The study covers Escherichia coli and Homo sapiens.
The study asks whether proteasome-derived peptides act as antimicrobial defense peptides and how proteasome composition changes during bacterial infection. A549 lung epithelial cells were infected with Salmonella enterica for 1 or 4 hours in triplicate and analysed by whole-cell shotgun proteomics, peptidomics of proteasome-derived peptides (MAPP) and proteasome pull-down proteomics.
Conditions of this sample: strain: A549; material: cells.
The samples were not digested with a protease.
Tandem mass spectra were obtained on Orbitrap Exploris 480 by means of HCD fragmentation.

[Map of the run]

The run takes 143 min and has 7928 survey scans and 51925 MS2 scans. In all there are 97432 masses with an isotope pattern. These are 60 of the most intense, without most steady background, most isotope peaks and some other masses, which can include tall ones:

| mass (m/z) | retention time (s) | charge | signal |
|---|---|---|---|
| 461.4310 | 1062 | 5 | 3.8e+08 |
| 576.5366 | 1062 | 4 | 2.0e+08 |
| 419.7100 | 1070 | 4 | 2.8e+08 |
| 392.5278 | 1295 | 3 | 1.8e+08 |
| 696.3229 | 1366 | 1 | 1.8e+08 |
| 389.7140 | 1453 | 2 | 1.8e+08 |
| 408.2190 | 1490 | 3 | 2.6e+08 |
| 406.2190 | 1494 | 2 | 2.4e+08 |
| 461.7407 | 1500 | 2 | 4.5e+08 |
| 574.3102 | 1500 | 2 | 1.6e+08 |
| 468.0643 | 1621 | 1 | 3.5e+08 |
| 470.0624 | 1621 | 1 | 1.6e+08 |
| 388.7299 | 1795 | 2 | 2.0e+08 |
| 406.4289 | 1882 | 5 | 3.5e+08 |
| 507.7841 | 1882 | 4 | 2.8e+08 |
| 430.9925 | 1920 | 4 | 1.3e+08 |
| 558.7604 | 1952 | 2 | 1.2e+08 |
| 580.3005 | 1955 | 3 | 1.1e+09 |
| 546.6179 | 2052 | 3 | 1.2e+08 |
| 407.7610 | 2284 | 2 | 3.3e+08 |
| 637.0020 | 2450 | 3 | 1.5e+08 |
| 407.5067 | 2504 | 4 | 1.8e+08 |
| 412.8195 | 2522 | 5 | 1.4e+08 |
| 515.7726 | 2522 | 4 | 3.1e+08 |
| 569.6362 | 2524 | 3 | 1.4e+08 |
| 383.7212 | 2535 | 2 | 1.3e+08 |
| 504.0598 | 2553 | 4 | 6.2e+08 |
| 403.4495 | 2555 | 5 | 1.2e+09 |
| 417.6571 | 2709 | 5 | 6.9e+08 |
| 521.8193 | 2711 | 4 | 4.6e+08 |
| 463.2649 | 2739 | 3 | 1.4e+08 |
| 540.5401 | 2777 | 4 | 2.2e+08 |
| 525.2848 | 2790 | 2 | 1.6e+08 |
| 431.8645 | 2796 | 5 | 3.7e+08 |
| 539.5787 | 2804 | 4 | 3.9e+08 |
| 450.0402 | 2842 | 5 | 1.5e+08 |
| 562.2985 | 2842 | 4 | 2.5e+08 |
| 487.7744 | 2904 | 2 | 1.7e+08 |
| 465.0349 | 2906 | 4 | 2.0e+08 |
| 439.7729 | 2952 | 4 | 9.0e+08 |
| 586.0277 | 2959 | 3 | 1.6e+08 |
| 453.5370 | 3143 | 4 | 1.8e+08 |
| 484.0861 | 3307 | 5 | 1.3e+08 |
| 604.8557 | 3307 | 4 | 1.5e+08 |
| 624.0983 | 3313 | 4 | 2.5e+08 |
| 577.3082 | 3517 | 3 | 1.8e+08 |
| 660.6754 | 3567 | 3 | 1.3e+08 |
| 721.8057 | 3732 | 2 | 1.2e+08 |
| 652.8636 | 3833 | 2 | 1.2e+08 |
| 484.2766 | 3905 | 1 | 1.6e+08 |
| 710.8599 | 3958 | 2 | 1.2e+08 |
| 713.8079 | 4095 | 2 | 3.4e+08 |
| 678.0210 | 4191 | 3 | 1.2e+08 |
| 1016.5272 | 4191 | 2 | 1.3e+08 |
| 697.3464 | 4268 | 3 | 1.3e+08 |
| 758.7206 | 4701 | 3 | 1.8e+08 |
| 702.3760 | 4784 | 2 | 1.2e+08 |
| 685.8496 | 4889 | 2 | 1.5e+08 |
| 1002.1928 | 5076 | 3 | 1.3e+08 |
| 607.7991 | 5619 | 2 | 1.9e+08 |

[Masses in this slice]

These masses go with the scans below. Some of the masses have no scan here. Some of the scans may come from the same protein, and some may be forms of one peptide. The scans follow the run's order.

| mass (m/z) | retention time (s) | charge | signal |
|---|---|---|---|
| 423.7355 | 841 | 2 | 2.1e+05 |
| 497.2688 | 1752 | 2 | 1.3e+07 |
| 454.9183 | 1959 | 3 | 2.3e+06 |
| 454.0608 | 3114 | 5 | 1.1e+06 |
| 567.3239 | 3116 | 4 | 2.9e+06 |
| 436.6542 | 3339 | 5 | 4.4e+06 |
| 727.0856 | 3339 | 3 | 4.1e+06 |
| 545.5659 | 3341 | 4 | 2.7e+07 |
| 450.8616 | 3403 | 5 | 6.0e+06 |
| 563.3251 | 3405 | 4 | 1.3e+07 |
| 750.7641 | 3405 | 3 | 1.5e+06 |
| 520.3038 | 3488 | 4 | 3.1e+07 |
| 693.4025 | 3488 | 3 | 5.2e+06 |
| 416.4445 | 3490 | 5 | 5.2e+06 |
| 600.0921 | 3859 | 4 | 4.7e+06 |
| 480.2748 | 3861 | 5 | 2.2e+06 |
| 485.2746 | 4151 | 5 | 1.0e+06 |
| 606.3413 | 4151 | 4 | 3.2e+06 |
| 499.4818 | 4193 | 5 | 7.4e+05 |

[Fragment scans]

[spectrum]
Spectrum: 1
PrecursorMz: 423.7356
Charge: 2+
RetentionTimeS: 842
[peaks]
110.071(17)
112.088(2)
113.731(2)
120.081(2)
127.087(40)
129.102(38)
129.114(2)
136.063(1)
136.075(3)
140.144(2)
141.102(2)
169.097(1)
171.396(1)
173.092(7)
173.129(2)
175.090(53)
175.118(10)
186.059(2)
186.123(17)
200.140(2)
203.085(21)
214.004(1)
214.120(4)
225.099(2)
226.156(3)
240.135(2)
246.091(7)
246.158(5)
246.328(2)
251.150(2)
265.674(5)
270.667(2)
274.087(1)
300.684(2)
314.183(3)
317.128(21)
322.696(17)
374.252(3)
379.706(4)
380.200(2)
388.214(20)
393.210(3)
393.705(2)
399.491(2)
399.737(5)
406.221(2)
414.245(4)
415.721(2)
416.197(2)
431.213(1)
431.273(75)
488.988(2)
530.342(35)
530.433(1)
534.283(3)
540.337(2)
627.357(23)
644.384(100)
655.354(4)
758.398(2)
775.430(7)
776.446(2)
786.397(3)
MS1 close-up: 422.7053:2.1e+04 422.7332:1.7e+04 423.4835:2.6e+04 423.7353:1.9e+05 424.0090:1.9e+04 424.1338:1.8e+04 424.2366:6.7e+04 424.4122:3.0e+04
Candidates:
* AMNVGKAR [99%]
Peaks accounted for: {"imm(R-NH3)": 112.088, "imm(R)": 129.114, "a2": 175.090, "y1": 175.118, "internal GK": 186.123, "internal KA": 200.140, "b2": 203.085, "internal NV": 214.120, "internal MN": 246.091, "y2": 246.158, "y5++": 265.674, "y6-NH3++": 314.183, "b3": 317.128, "y6++": 322.696, "y3": 374.252, "y7-NH3++": 379.706, "y7++": 388.214, "y4-NH3": 414.245, "b4": 416.197, "y4": 431.273, "y5": 530.342, "y6-NH3": 627.357, "y6": 644.384, "y7-NH3": 758.398, "y7": 775.430}

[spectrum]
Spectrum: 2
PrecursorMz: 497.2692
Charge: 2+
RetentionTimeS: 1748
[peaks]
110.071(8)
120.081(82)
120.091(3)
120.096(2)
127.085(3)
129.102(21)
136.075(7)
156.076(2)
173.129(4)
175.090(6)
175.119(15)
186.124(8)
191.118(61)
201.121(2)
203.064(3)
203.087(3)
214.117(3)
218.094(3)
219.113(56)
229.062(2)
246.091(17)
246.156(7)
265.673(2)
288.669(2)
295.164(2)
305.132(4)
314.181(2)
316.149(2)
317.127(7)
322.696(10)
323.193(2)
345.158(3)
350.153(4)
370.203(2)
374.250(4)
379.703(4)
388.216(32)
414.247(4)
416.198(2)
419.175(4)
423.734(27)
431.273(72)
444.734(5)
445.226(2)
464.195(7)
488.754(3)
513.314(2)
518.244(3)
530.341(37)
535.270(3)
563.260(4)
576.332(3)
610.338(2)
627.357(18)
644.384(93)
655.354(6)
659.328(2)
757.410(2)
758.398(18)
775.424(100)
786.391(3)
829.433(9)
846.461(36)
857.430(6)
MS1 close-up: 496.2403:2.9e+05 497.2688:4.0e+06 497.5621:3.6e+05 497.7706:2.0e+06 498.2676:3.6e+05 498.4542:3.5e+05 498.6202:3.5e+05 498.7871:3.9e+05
Relative to scan 1, the neutral mass is about 147.07 Da heavier. Shared peaks include that scan's y3, y4, y5, y5++, y6, y6++, y7 and y7++. Moved by the same mass: scan 1's b2 to 350.153 (b3 here), b3 to 464.195 (b4 here), b4 to 563.260 (b5 here).
Candidates:
* FAMNVGKAR [99%]
Peaks accounted for: {"imm(F)": 120.081, "internal AM-CO": 175.090, "y1": 175.119, "internal GK": 186.124, "a2": 191.118, "internal AM": 203.087, "internal NV": 214.117, "internal MN-CO": 218.094, "b2": 219.113, "internal MN": 246.091, "y2": 246.156, "y5++": 265.673, "y6-NH3++": 314.181, "internal AMN": 317.127, "y6++": 322.696, "internal MNV": 345.158, "b3": 350.153, "y3": 374.250, "y7-NH3++": 379.703, "y7++": 388.216, "y4-NH3": 414.247, "internal AMNV": 416.198, "y8++": 423.734, "y4": 431.273, "b4": 464.195, "precursor-NH3++": 488.754, "y5-NH3": 513.314, "y5": 530.341, "a5": 535.270, "b5": 563.260, "y6-NH3": 627.357, "y6": 644.384, "y7-NH3": 758.398, "y7": 775.424, "y8-NH3": 829.433, "y8": 846.461}

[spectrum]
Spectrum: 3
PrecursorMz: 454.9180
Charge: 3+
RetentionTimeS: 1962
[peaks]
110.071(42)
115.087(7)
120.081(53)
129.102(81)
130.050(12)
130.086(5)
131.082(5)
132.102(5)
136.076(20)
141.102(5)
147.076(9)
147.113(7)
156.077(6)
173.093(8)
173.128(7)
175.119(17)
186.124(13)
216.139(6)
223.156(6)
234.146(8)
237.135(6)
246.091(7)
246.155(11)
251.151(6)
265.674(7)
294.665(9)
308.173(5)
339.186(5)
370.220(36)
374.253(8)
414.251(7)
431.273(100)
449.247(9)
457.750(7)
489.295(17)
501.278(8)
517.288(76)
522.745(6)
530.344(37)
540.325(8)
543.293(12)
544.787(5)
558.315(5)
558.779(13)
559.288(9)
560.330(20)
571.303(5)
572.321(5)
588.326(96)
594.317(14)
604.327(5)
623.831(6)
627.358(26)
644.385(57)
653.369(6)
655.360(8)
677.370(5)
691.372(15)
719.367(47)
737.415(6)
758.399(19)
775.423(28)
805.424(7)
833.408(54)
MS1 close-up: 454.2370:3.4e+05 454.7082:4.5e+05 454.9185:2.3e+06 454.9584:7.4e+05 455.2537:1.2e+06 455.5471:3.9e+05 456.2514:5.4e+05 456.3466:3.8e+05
Compared with scan 2, this peptide measures about 369.21 Da heavier. Recurring here: scan 2's y1, y2, y3, y4, y5, y5++, y6 and y7. Shifted by that mass: scan 2's b2 to 588.326 (b5 here), b3 to 719.367 (b6 here), b4 to 833.408 (b7 here).
Candidates:
* RVNFAMNVGKAR [99%]
Peaks accounted for: {"b2-NH3++": 120.081, "y1": 175.119, "internal GK": 186.124, "y4++": 216.139, "internal MN": 246.091, "y2": 246.155, "y5++": 265.674, "b5++": 294.665, "b3": 370.220, "y3": 374.253, "y4": 431.273, "precursor-NH3+++": 449.247, "a4": 489.295, "b4": 517.288, "y5": 530.344, "a5": 560.330, "b5-NH3": 571.303, "b5": 588.326, "y6-NH3": 627.358, "y6": 644.385, "a6": 691.372, "b6": 719.367, "y7-NH3": 758.399, "y7": 775.423, "b7": 833.408}

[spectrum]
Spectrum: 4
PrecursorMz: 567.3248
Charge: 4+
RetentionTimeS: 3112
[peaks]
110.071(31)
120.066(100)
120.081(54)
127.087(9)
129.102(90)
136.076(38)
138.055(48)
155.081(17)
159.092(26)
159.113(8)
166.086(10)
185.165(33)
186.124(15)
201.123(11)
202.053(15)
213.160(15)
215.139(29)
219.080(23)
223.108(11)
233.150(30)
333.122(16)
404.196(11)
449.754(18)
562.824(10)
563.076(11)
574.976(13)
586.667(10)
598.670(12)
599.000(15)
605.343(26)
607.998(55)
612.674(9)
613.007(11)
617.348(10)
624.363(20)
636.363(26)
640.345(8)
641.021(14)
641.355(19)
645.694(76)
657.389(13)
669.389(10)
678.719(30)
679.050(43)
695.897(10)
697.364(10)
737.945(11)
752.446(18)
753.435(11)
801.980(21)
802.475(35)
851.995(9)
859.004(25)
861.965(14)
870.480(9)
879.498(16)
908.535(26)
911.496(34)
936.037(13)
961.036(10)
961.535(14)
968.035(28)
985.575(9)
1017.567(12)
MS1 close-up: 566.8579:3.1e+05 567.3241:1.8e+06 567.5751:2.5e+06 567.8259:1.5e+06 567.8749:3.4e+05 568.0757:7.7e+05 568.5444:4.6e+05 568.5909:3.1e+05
Candidates:
* AM[+15.9949]NVGKARGFFKKGDVVIVLT [90%]
Peaks accounted for: {"y1": 120.066, "imm(F)": 120.081, "b2-CH4SO": 155.081, "y2-H2O": 215.139, "b2": 219.080, "y2": 233.150, "b3": 333.122, "precursor-H2O++++": 562.824, "precursor-H2O++++ 13C": 563.076, "b16+++": 574.976, "b17+++": 607.998, "b18+++": 645.694, "b19+++": 678.719, "b19+++ 13C": 679.050, "b16++": 861.965, "b17++": 911.496, "b18++": 968.035, "b19++": 1017.567}

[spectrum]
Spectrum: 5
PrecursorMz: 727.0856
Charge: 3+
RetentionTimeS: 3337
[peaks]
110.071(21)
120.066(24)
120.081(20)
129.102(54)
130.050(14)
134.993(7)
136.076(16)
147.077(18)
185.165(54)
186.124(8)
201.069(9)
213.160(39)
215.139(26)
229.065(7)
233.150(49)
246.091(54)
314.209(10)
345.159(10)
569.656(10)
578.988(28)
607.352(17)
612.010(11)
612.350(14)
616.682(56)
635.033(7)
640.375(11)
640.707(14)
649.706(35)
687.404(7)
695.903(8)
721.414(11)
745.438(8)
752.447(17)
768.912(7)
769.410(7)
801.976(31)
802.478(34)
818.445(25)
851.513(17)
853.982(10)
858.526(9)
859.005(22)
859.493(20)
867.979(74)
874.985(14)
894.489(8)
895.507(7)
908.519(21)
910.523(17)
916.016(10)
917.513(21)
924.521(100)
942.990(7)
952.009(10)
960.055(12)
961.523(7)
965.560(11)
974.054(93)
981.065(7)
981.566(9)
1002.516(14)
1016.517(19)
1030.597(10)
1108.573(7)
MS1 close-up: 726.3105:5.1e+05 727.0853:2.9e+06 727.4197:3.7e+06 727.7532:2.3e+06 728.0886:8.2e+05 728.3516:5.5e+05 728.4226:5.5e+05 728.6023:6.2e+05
Compared with scan 4, the neutral mass is about 87.04 Da lighter. Recurring here: that scan's y1 and y2. Moved by the same mass, divided by the ion's charge: scan 4's b3 to 246.091 (b2 here), b16++ to 818.445 (b15++ here), b17++ to 867.979 (b16++ here), b18++ to 924.521 (b17++ here), b19++ to 974.054 (b18++ here).
Candidates:
* MNVGKARGFFKKGDVVIVLT [99%]
Peaks accounted for: {"y1": 120.066, "imm(F)": 120.081, "internal VI-CO": 185.165, "internal GK": 186.124, "internal VI": 213.160, "y2-H2O": 215.139, "b2-NH3": 229.065, "y2": 233.150, "b2": 246.091, "y3-H2O": 314.209, "b3": 345.159, "precursor-NH3+++": 721.414, "b14++": 768.912, "b14++ 13C": 769.410, "b15++": 818.445, "b16++": 867.979, "b17-NH3++": 916.016, "b17++": 924.521, "b18++": 974.054, "b19++": 1030.597, "b10": 1108.573}

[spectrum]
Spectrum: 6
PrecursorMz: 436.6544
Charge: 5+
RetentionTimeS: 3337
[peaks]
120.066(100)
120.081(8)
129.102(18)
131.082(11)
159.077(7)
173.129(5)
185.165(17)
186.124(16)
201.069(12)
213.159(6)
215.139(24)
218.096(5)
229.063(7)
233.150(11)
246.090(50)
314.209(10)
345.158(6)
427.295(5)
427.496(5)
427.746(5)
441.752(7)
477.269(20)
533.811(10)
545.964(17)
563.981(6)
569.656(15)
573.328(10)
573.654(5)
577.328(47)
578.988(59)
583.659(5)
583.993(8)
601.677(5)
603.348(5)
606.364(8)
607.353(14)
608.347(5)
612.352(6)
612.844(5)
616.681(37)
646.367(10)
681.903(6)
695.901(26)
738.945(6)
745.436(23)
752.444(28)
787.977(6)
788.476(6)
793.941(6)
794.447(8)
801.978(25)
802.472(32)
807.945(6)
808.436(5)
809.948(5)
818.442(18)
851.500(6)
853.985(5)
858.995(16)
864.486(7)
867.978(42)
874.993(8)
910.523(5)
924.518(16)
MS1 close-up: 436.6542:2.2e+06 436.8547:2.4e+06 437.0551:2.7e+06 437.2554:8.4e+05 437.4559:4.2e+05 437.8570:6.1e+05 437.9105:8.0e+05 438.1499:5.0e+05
The same neutral mass as scan 5, at another charge and at about the same time. Shared peaks include that scan's b2, b3, b15++, b16++, b17++, y1 and y2.
Candidates:
* MNVGKARGFFKKGDVVIVLT [90%]
Peaks accounted for: {"y1": 120.066, "imm(F)": 120.081, "internal VI-CO": 185.165, "internal GK": 186.124, "internal VI": 213.159, "y2-H2O": 215.139, "a2": 218.096, "b2-NH3": 229.063, "y2": 233.150, "b2": 246.090, "y3-H2O": 314.209, "b3": 345.158, "y4-H2O": 427.295, "b15+++": 545.964, "b16+++": 578.988, "b17+++": 616.681, "b15++": 818.442, "b16++": 867.978, "b17++": 924.518}

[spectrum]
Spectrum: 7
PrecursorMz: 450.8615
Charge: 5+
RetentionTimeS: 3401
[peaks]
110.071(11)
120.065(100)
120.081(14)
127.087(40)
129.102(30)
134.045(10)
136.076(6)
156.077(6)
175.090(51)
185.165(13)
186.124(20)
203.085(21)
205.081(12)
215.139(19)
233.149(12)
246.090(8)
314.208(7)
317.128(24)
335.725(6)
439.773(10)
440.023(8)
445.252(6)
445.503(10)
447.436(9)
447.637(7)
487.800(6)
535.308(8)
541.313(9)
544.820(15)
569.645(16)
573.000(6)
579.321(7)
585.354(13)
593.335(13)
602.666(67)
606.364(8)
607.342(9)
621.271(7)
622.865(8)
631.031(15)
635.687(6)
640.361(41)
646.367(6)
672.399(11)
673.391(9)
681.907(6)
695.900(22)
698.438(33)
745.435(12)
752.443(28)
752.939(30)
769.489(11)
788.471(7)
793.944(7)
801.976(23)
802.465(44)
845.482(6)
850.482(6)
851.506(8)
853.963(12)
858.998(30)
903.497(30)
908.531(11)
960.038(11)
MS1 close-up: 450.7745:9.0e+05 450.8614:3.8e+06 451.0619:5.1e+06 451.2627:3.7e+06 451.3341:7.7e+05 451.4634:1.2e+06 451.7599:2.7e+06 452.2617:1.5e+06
Compared with scan 4, the neutral mass is about 16.00 Da lighter. The peaks in common include scan 4's y1 and y2. Moved by the same mass, divided by the ion's charge: that scan's b2 to 203.085, b3 to 317.128, b16++ to 853.963, b16+++ to 569.645, b17++ to 903.497.
Candidates:
* AMNVGKARGFFKKGDVVIVLT [90%]
Peaks accounted for: {"y1": 120.065, "imm(F)": 120.081, "a2": 175.090, "internal GK": 186.124, "b2": 203.085, "y2-H2O": 215.139, "y2": 233.149, "internal MN": 246.090, "y3-H2O": 314.208, "b3": 317.128, "b16+++": 569.645, "b17+++": 602.666, "b18+++": 640.361, "b16++": 853.963, "b17++": 903.497, "b18++": 960.038}

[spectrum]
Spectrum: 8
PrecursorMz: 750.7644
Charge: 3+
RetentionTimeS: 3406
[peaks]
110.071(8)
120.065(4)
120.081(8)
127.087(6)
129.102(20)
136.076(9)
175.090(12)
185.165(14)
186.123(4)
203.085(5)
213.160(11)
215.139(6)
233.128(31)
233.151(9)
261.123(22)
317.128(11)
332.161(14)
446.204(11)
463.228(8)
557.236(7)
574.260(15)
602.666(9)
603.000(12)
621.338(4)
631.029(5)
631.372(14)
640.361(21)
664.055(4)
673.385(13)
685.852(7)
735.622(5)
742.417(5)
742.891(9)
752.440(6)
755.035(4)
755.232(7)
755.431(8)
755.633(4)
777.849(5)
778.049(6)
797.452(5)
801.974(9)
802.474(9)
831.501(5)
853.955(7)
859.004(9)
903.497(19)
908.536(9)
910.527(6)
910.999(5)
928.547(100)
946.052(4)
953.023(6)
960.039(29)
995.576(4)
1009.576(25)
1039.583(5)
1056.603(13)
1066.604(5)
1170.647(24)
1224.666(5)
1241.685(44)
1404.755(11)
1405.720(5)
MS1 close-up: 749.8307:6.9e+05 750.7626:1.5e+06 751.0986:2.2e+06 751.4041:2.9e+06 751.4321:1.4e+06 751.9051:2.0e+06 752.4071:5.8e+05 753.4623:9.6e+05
Same neutral mass as scan 7, in a different charge state and at about the same time. The peaks in common include that scan's b2, b3, b16++, b17++, b18++, y1 and y2.
Candidates:
* AMNVGKARGFFKKGDVVIVLT [90%]
Peaks accounted for: {"y1": 120.065, "imm(F)": 120.081, "a2": 175.090, "b2": 203.085, "y2-H2O": 215.139, "y2": 233.151, "b3": 317.128, "b16++": 853.955, "b17++": 903.497, "b18++": 960.039, "b19++": 1009.576}

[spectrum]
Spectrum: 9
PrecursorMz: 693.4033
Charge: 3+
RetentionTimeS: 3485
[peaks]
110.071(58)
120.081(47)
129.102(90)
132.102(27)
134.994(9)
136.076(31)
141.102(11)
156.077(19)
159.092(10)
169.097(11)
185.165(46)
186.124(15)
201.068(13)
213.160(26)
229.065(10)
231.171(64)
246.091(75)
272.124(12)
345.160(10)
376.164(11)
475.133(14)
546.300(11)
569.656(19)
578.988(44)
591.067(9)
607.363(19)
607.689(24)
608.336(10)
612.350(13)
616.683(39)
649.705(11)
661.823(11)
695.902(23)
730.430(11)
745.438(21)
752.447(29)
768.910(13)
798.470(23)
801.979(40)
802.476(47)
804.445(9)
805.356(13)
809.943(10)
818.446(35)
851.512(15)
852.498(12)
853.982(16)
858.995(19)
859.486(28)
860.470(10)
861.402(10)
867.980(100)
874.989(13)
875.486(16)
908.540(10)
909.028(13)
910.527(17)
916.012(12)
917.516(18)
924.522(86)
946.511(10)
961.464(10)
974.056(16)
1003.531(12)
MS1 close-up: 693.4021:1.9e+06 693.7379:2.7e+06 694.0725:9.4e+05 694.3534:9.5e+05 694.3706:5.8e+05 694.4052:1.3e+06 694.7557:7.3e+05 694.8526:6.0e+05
Compared with scan 5, the neutral mass is about 101.05 Da lighter. The peaks in common include that scan's b2, b3, b14++, b15++, b16++, b17++ and b18++. Moved by the same mass: that scan's y2 to 132.102 (y1 here).
Candidates:
* MNVGKARGFFKKGDVVIVL [90%]
Peaks accounted for: {"imm(F)": 120.081, "y1": 132.102, "y2-H2O": 213.160, "b2-NH3": 229.065, "y2": 231.171, "b2": 246.091, "internal GDV": 272.124, "b3": 345.160, "b14++": 768.910, "b15++": 818.446, "b16++": 867.980, "y17-NH3++": 908.540, "b17-NH3++": 916.012, "b17++": 924.522, "b18++": 974.056}

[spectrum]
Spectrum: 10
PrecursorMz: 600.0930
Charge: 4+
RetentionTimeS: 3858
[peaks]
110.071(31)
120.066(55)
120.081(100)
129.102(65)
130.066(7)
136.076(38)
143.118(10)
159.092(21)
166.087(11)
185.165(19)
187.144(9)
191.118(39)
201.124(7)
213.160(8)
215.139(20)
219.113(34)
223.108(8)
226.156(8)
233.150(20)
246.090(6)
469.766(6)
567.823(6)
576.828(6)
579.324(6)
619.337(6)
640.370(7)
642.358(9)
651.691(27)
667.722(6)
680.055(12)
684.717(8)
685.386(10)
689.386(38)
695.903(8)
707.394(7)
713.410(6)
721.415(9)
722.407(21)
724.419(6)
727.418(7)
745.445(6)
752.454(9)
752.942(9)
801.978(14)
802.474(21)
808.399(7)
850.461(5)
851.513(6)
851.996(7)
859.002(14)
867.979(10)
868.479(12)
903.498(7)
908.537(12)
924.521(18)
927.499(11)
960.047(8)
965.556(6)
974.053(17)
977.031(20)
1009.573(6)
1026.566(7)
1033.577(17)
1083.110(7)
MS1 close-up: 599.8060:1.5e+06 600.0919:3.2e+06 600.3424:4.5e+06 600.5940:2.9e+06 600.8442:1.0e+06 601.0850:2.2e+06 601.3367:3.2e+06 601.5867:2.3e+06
Against scan 8, this peptide measures about 147.07 Da heavier. The peaks in common include scan 8's y1 and y2. Shifted by that mass, divided by the ion's charge: scan 8's b16++ to 927.499 (b17++ here), b17++ to 977.031 (b18++ here), b18++ to 1033.577 (b19++ here), b19++ to 1083.110 (b20++ here).
Candidates:
* FAMNVGKARGFFKKGDVVIVLT [90%]
Peaks accounted for: {"y1": 120.066, "imm(F)": 120.081, "internal VI-CO": 185.165, "a2": 191.118, "internal VI": 213.160, "y2-H2O": 215.139, "b2": 219.113, "y2": 233.150, "internal MN": 246.090, "b18+++": 651.691, "b19+++": 689.386, "b20+++": 722.407, "b17++": 927.499, "b18++": 977.031, "b19++": 1033.577, "b20++": 1083.110}

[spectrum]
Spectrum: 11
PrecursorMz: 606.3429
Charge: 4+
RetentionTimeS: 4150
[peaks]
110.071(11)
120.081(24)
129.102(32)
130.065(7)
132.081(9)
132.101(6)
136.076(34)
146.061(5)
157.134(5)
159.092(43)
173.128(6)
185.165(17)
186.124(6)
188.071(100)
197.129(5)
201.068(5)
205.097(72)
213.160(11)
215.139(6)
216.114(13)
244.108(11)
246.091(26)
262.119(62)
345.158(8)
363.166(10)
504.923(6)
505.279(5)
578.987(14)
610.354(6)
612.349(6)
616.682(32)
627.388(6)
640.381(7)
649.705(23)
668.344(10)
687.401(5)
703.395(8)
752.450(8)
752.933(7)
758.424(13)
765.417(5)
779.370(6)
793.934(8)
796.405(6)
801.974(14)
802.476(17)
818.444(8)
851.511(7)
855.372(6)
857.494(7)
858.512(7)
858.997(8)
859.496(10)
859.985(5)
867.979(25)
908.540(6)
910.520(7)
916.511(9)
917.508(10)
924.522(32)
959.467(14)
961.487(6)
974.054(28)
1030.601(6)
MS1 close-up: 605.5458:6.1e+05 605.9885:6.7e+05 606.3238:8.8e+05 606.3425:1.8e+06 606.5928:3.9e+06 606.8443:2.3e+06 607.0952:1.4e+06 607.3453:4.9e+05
Compared with scan 6, the neutral mass is about 243.11 Da heavier. Shared peaks include that scan's b2, b3, b15++, b16++, b16+++, b17++ and b17+++. Moved by the same mass: scan 6's y1 to 363.166 (y3 here).
Candidates:
* MNVGKARGFFKKGDVVIVLTGW [90%]
Peaks accounted for: {"imm(F)": 120.081, "imm(W)": 159.092, "internal VI-CO": 185.165, "internal GK": 186.124, "internal LT-H2O": 197.129, "y1": 205.097, "internal VI": 213.160, "internal LT": 215.139, "y2-H2O": 244.108, "b2": 246.091, "y2": 262.119, "b3": 345.158, "y3": 363.166, "b16+++": 578.987, "b17+++": 616.682, "b18+++": 649.705, "b19+++": 687.401, "b15++": 818.444, "b16++": 867.979, "b17++": 924.522, "b18++": 974.054, "b19++": 1030.601}

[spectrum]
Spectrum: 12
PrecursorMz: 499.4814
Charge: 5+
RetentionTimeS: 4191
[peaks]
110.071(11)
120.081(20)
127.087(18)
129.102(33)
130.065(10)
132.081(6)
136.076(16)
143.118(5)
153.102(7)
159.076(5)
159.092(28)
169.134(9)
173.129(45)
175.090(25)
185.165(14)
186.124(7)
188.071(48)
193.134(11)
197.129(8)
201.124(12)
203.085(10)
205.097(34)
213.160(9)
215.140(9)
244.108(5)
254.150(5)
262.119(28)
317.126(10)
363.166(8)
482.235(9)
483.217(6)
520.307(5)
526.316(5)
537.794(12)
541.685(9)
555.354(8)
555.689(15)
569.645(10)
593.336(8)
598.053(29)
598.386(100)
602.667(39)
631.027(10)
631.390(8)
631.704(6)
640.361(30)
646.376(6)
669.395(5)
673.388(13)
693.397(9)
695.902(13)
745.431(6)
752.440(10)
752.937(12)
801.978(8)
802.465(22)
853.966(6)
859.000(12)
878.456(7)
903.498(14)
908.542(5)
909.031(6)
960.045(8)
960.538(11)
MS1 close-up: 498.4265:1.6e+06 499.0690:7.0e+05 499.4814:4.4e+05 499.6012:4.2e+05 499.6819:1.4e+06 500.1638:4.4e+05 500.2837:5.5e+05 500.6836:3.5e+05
Compared with scan 11, the neutral mass is about 71.03 Da heavier. The peaks in common include that scan's y1, y2 and y3. Shifted by that mass, divided by the ion's charge: scan 11's b2 to 317.126 (b3 here), b15++ to 853.966 (b16++ here), b16++ to 903.498 (b17++ here), b16+++ to 602.667 (b17+++ here), b17++ to 960.045 (b18++ here).
Candidates:
* AMNVGKARGFFKKGDVVIVLTGW [99%]
Peaks accounted for: {"imm(F)": 120.081, "imm(W)": 159.092, "a2": 175.090, "b2": 203.085, "y1": 205.097, "y2-H2O": 244.108, "y2": 262.119, "b3": 317.126, "y3": 363.166, "b16+++": 569.645, "b17+++": 602.667, "y17+++": 631.704, "b18+++": 640.361, "b19+++": 673.388, "y19+++": 693.397, "b16++": 853.966, "b17++": 903.498, "b18++": 960.045, "b18++ 13C": 960.538}

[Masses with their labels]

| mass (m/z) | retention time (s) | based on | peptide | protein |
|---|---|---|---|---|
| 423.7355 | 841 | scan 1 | AMNVGKAR | PKM |
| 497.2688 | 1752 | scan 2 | FAMNVGKAR | PKM |
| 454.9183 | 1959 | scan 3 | RVNFAMNVGKAR | PKM |
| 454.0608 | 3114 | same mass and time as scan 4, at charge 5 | AM[+15.9949]NVGKARGFFKKGDVVIVLT | PKM |
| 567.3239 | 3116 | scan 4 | AM[+15.9949]NVGKARGFFKKGDVVIVLT | PKM |
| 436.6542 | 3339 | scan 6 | MNVGKARGFFKKGDVVIVLT | PKM |
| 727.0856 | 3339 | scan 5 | MNVGKARGFFKKGDVVIVLT | PKM |
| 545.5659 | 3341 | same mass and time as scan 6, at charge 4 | MNVGKARGFFKKGDVVIVLT | PKM |
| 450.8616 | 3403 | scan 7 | AMNVGKARGFFKKGDVVIVLT | PKM |
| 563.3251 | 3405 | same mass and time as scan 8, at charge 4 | AMNVGKARGFFKKGDVVIVLT | PKM |
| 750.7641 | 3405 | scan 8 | AMNVGKARGFFKKGDVVIVLT | PKM |
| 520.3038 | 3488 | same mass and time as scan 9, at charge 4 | MNVGKARGFFKKGDVVIVL | PKM |
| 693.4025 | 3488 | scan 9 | MNVGKARGFFKKGDVVIVL | PKM |
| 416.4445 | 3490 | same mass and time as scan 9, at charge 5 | MNVGKARGFFKKGDVVIVL | PKM |
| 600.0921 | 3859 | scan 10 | FAMNVGKARGFFKKGDVVIVLT | PKM |
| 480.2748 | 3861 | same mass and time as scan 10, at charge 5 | FAMNVGKARGFFKKGDVVIVLT | PKM |
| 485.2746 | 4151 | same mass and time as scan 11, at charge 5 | MNVGKARGFFKKGDVVIVLTGW | PKM |
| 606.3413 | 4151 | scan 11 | MNVGKARGFFKKGDVVIVLTGW | PKM |
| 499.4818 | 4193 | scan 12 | AMNVGKARGFFKKGDVVIVLTGW | PKM |

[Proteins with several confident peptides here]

- Scans 1, 2, 3, 4, 5, 6, 7, 8, 9, 10, 11 and 12: 9 peptides of Pyruvate kinase PKM (PKM, P14618). These scans cover residues 489-515 of its 531 residues.